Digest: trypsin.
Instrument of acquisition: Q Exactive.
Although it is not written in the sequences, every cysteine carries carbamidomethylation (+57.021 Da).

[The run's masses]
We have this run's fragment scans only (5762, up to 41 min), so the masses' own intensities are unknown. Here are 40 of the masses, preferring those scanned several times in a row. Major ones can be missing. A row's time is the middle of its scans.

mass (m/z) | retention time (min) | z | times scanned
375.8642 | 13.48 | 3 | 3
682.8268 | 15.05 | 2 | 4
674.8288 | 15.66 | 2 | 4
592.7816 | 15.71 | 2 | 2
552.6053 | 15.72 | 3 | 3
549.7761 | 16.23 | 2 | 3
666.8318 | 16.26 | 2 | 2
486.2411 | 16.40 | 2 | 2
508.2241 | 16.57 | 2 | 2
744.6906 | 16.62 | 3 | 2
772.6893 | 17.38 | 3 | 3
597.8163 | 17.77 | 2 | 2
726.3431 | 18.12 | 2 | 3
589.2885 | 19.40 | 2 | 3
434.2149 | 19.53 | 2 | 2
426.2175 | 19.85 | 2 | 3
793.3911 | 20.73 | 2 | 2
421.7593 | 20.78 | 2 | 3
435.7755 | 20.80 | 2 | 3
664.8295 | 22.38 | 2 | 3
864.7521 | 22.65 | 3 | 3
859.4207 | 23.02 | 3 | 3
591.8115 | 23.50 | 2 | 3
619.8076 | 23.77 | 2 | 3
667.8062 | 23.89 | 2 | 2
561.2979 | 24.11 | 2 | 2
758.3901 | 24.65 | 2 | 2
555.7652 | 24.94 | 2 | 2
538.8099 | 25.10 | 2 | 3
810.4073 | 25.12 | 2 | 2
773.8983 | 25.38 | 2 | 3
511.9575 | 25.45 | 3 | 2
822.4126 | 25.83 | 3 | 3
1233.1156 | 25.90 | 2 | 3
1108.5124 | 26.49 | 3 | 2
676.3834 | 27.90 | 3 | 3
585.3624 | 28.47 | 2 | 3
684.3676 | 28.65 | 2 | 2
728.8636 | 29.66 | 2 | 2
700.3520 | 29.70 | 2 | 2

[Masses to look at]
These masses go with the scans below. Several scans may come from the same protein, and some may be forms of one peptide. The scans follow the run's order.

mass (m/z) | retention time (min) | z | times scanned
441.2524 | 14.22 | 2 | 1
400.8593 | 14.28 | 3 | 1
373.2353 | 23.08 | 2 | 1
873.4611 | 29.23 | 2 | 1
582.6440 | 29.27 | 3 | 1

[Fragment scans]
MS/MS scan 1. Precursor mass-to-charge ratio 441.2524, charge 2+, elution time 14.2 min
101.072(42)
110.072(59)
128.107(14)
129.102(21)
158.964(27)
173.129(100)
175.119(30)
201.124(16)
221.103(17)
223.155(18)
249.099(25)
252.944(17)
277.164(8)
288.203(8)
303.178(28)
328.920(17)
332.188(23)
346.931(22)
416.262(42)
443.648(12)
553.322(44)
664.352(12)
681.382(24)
Leading candidate: TVQHIAGR
Est. probability: 0.99
Annotated peaks:
| m/z | ion |
|---|---|
| 173.129 | a2 |
| 110.072 | immonium H |
| 553.322 | y5 |
| 416.262 | y4 |
| 101.072 | immonium Q |
| 175.119 | y1 |
| 303.178 | y3 |
| 681.382 | y6 |
| 201.124 | b2 |
| 664.352 | y6-NH3 |
| 277.164 | y5 2+ |

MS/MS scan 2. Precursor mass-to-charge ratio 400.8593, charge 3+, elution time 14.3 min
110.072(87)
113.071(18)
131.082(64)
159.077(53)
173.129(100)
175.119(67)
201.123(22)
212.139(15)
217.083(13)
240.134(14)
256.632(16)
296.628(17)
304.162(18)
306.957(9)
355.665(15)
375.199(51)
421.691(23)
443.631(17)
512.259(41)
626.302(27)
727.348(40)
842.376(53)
Leading candidate: TGSLDTNHAER
Est. probability: 0.99
Annotated peaks:
| m/z | ion |
|---|---|
| 173.129 | SL-CO internal |
| 110.072 | immonium H |
| 175.119 | y1 |
| 131.082 | a2 |
| 159.077 | b2 |
| 842.376 | y7 |
| 375.199 | y3 |
| 512.259 | y4 |
| 727.348 | y6 |
| 626.302 | y5 |
| 421.691 | y7 2+ |
| 201.123 | SL internal |
| 304.162 | y2 |
| 256.632 | y4 2+ |
| 355.665 | y6-NH3 2+ |
| 217.083 | DT internal |

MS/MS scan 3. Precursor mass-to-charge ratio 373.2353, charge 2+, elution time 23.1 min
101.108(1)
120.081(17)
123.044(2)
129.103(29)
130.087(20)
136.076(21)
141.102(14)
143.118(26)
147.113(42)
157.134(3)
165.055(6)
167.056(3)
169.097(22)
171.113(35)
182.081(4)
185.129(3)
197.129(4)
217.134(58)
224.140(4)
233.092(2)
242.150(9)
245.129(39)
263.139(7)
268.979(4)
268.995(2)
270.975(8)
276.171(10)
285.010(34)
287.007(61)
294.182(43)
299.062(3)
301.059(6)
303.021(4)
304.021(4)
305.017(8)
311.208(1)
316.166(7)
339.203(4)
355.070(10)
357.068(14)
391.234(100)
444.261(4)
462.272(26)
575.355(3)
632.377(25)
Leading candidate: IGIAPFK
Est. probability: 0.99
Annotated peaks:
| m/z | ion |
|---|---|
| 391.234 | y3 |
| 217.134 | PF-CO internal |
| 294.182 | y2 |
| 147.113 | y1 |
| 245.129 | PF internal |
| 171.113 | b2 |
| 129.103 | y1-H2O |
| 143.118 | a2 |
| 462.272 | y4 |
| 632.377 | y6 |
| 169.097 | AP internal |
| 130.087 | y1-NH3 |
| 120.081 | immonium F |
| 141.102 | AP-CO internal |
| 276.171 | y2-H2O |
| 242.150 | GIA internal |
| 316.166 | APF internal |
| 339.203 | GIAP internal |
| 444.261 | y4-H2O |
| 575.355 | y5 |
| 157.134 | IA-CO internal |
| 185.129 | IA internal |
| 101.108 | immonium K |

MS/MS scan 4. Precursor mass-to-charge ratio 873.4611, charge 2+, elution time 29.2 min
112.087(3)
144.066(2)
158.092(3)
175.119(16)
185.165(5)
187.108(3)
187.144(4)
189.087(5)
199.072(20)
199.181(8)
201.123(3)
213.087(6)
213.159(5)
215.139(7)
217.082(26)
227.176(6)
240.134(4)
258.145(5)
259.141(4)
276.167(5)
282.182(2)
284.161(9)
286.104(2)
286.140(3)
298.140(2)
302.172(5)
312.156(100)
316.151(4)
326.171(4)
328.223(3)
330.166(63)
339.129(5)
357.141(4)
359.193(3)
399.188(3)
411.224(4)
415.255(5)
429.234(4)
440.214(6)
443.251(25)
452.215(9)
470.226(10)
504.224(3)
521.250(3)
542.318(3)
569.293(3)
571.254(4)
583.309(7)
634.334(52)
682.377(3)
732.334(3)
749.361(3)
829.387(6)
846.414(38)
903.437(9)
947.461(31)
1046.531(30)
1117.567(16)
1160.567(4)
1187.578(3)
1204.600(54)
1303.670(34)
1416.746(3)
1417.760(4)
Leading candidate: DTLIVSAVTPDLNMTR
Est. probability: 0.99
Annotated peaks:
| m/z | ion |
|---|---|
| 312.156 | b3-H2O |
| 330.166 | b3 |
| 1204.600 | y11 |
| 634.334 | y5 |
| 846.414 | y7 |
| 1303.670 | y12 |
| 947.461 | y8 |
| 1046.531 | y9 |
| 217.082 | b2 |
| 443.251 | b4 |
| 199.072 | b2-H2O |
| 1117.567 | y10 |
| 175.119 | y1 |
| 199.181 | LI-CO internal |
| 215.139 | TL internal |
| 227.176 | LI internal |
| 440.214 | PDLN internal |
| 829.387 | y7-NH3 |
| 213.087 | PD internal |
| 415.255 | a4 |
| 189.087 | a2 |
| 185.165 | IV-CO internal |
| 302.172 | a3 |
| 276.167 | y2 |
| 213.159 | IV internal |
| 258.145 | VSA internal |
| 1417.760 | y13 M+1 |
| 259.141 | y2-NH3 |
| 571.254 | PDLNM internal |
| 326.171 | PDL internal |
| 240.134 | VSA-H2O internal |
| 187.144 | TL-CO internal |
| 1416.746 | y13 |
| 682.377 | b7-H2O |
| 328.223 | TLI internal |
| 521.250 | y4 |
| 1187.578 | y11-NH3 |
| 158.092 | y1-NH3 |
| 504.224 | y4-NH3 |
| 187.108 | VS internal |
| 359.193 | SAVT internal |
| 732.334 | y6-NH3 |
| 749.361 | y6 |
| 201.123 | VT internal |
| 542.318 | b5 |
| 112.087 | immonium R-NH3 |

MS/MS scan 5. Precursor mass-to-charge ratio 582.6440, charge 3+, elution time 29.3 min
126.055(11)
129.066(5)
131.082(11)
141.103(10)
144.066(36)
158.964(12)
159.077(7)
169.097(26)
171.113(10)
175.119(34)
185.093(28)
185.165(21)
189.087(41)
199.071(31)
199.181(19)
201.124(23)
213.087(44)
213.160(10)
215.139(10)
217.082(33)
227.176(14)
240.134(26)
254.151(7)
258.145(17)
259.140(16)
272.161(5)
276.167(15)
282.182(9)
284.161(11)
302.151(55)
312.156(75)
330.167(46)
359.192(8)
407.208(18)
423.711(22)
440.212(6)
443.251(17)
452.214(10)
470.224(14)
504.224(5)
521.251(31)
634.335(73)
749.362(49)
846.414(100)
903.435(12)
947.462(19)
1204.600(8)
The same neutral mass as scan 4, at another charge and at about the same time. The peaks in common include that scan's y1, y2, y4, y5, y6, y7, y8 and y11.
Leading candidate: DTLIVSAVTPDLNMTR
Est. probability: 0.99
Annotated peaks:
| m/z | ion |
|---|---|
| 846.414 | y7 |
| 312.156 | b3-H2O |
| 634.335 | y5 |
| 749.362 | y6 |
| 330.167 | b3 |
| 213.087 | PD internal |
| 189.087 | a2 |
| 175.119 | y1 |
| 217.082 | b2 |
| 521.251 | y4 |
| 199.071 | b2-H2O |
| 185.093 | PD-CO internal |
| 240.134 | VSA-H2O internal |
| 201.124 | VT internal |
| 423.711 | y7 2+ |
| 185.165 | IV-CO internal |
| 947.462 | y8 |
| 199.181 | LI-CO internal |
| 407.208 | y3 |
| 258.145 | VSA internal |
| 443.251 | b4 |
| 259.140 | y2-NH3 |
| 276.167 | y2 |
| 227.176 | LI internal |
| 131.082 | SA-CO internal |
| 171.113 | AV internal |
| 213.160 | IV internal |
| 215.139 | TL internal |
| 1204.600 | y11 |
| 359.192 | SAVT internal |
| 254.151 | AVT-H2O internal |
| 159.077 | SA internal |
| 440.212 | PDLN internal |
| 504.224 | y4-NH3 |
| 272.161 | AVT internal |

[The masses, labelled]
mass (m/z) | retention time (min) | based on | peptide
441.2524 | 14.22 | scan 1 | TVQHIAGR
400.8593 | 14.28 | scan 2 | TGSLDTNHAER
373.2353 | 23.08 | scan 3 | IGIAPFK
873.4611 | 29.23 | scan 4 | DTLIVSAVTPDLNMTR
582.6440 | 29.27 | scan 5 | DTLIVSAVTPDLNMTR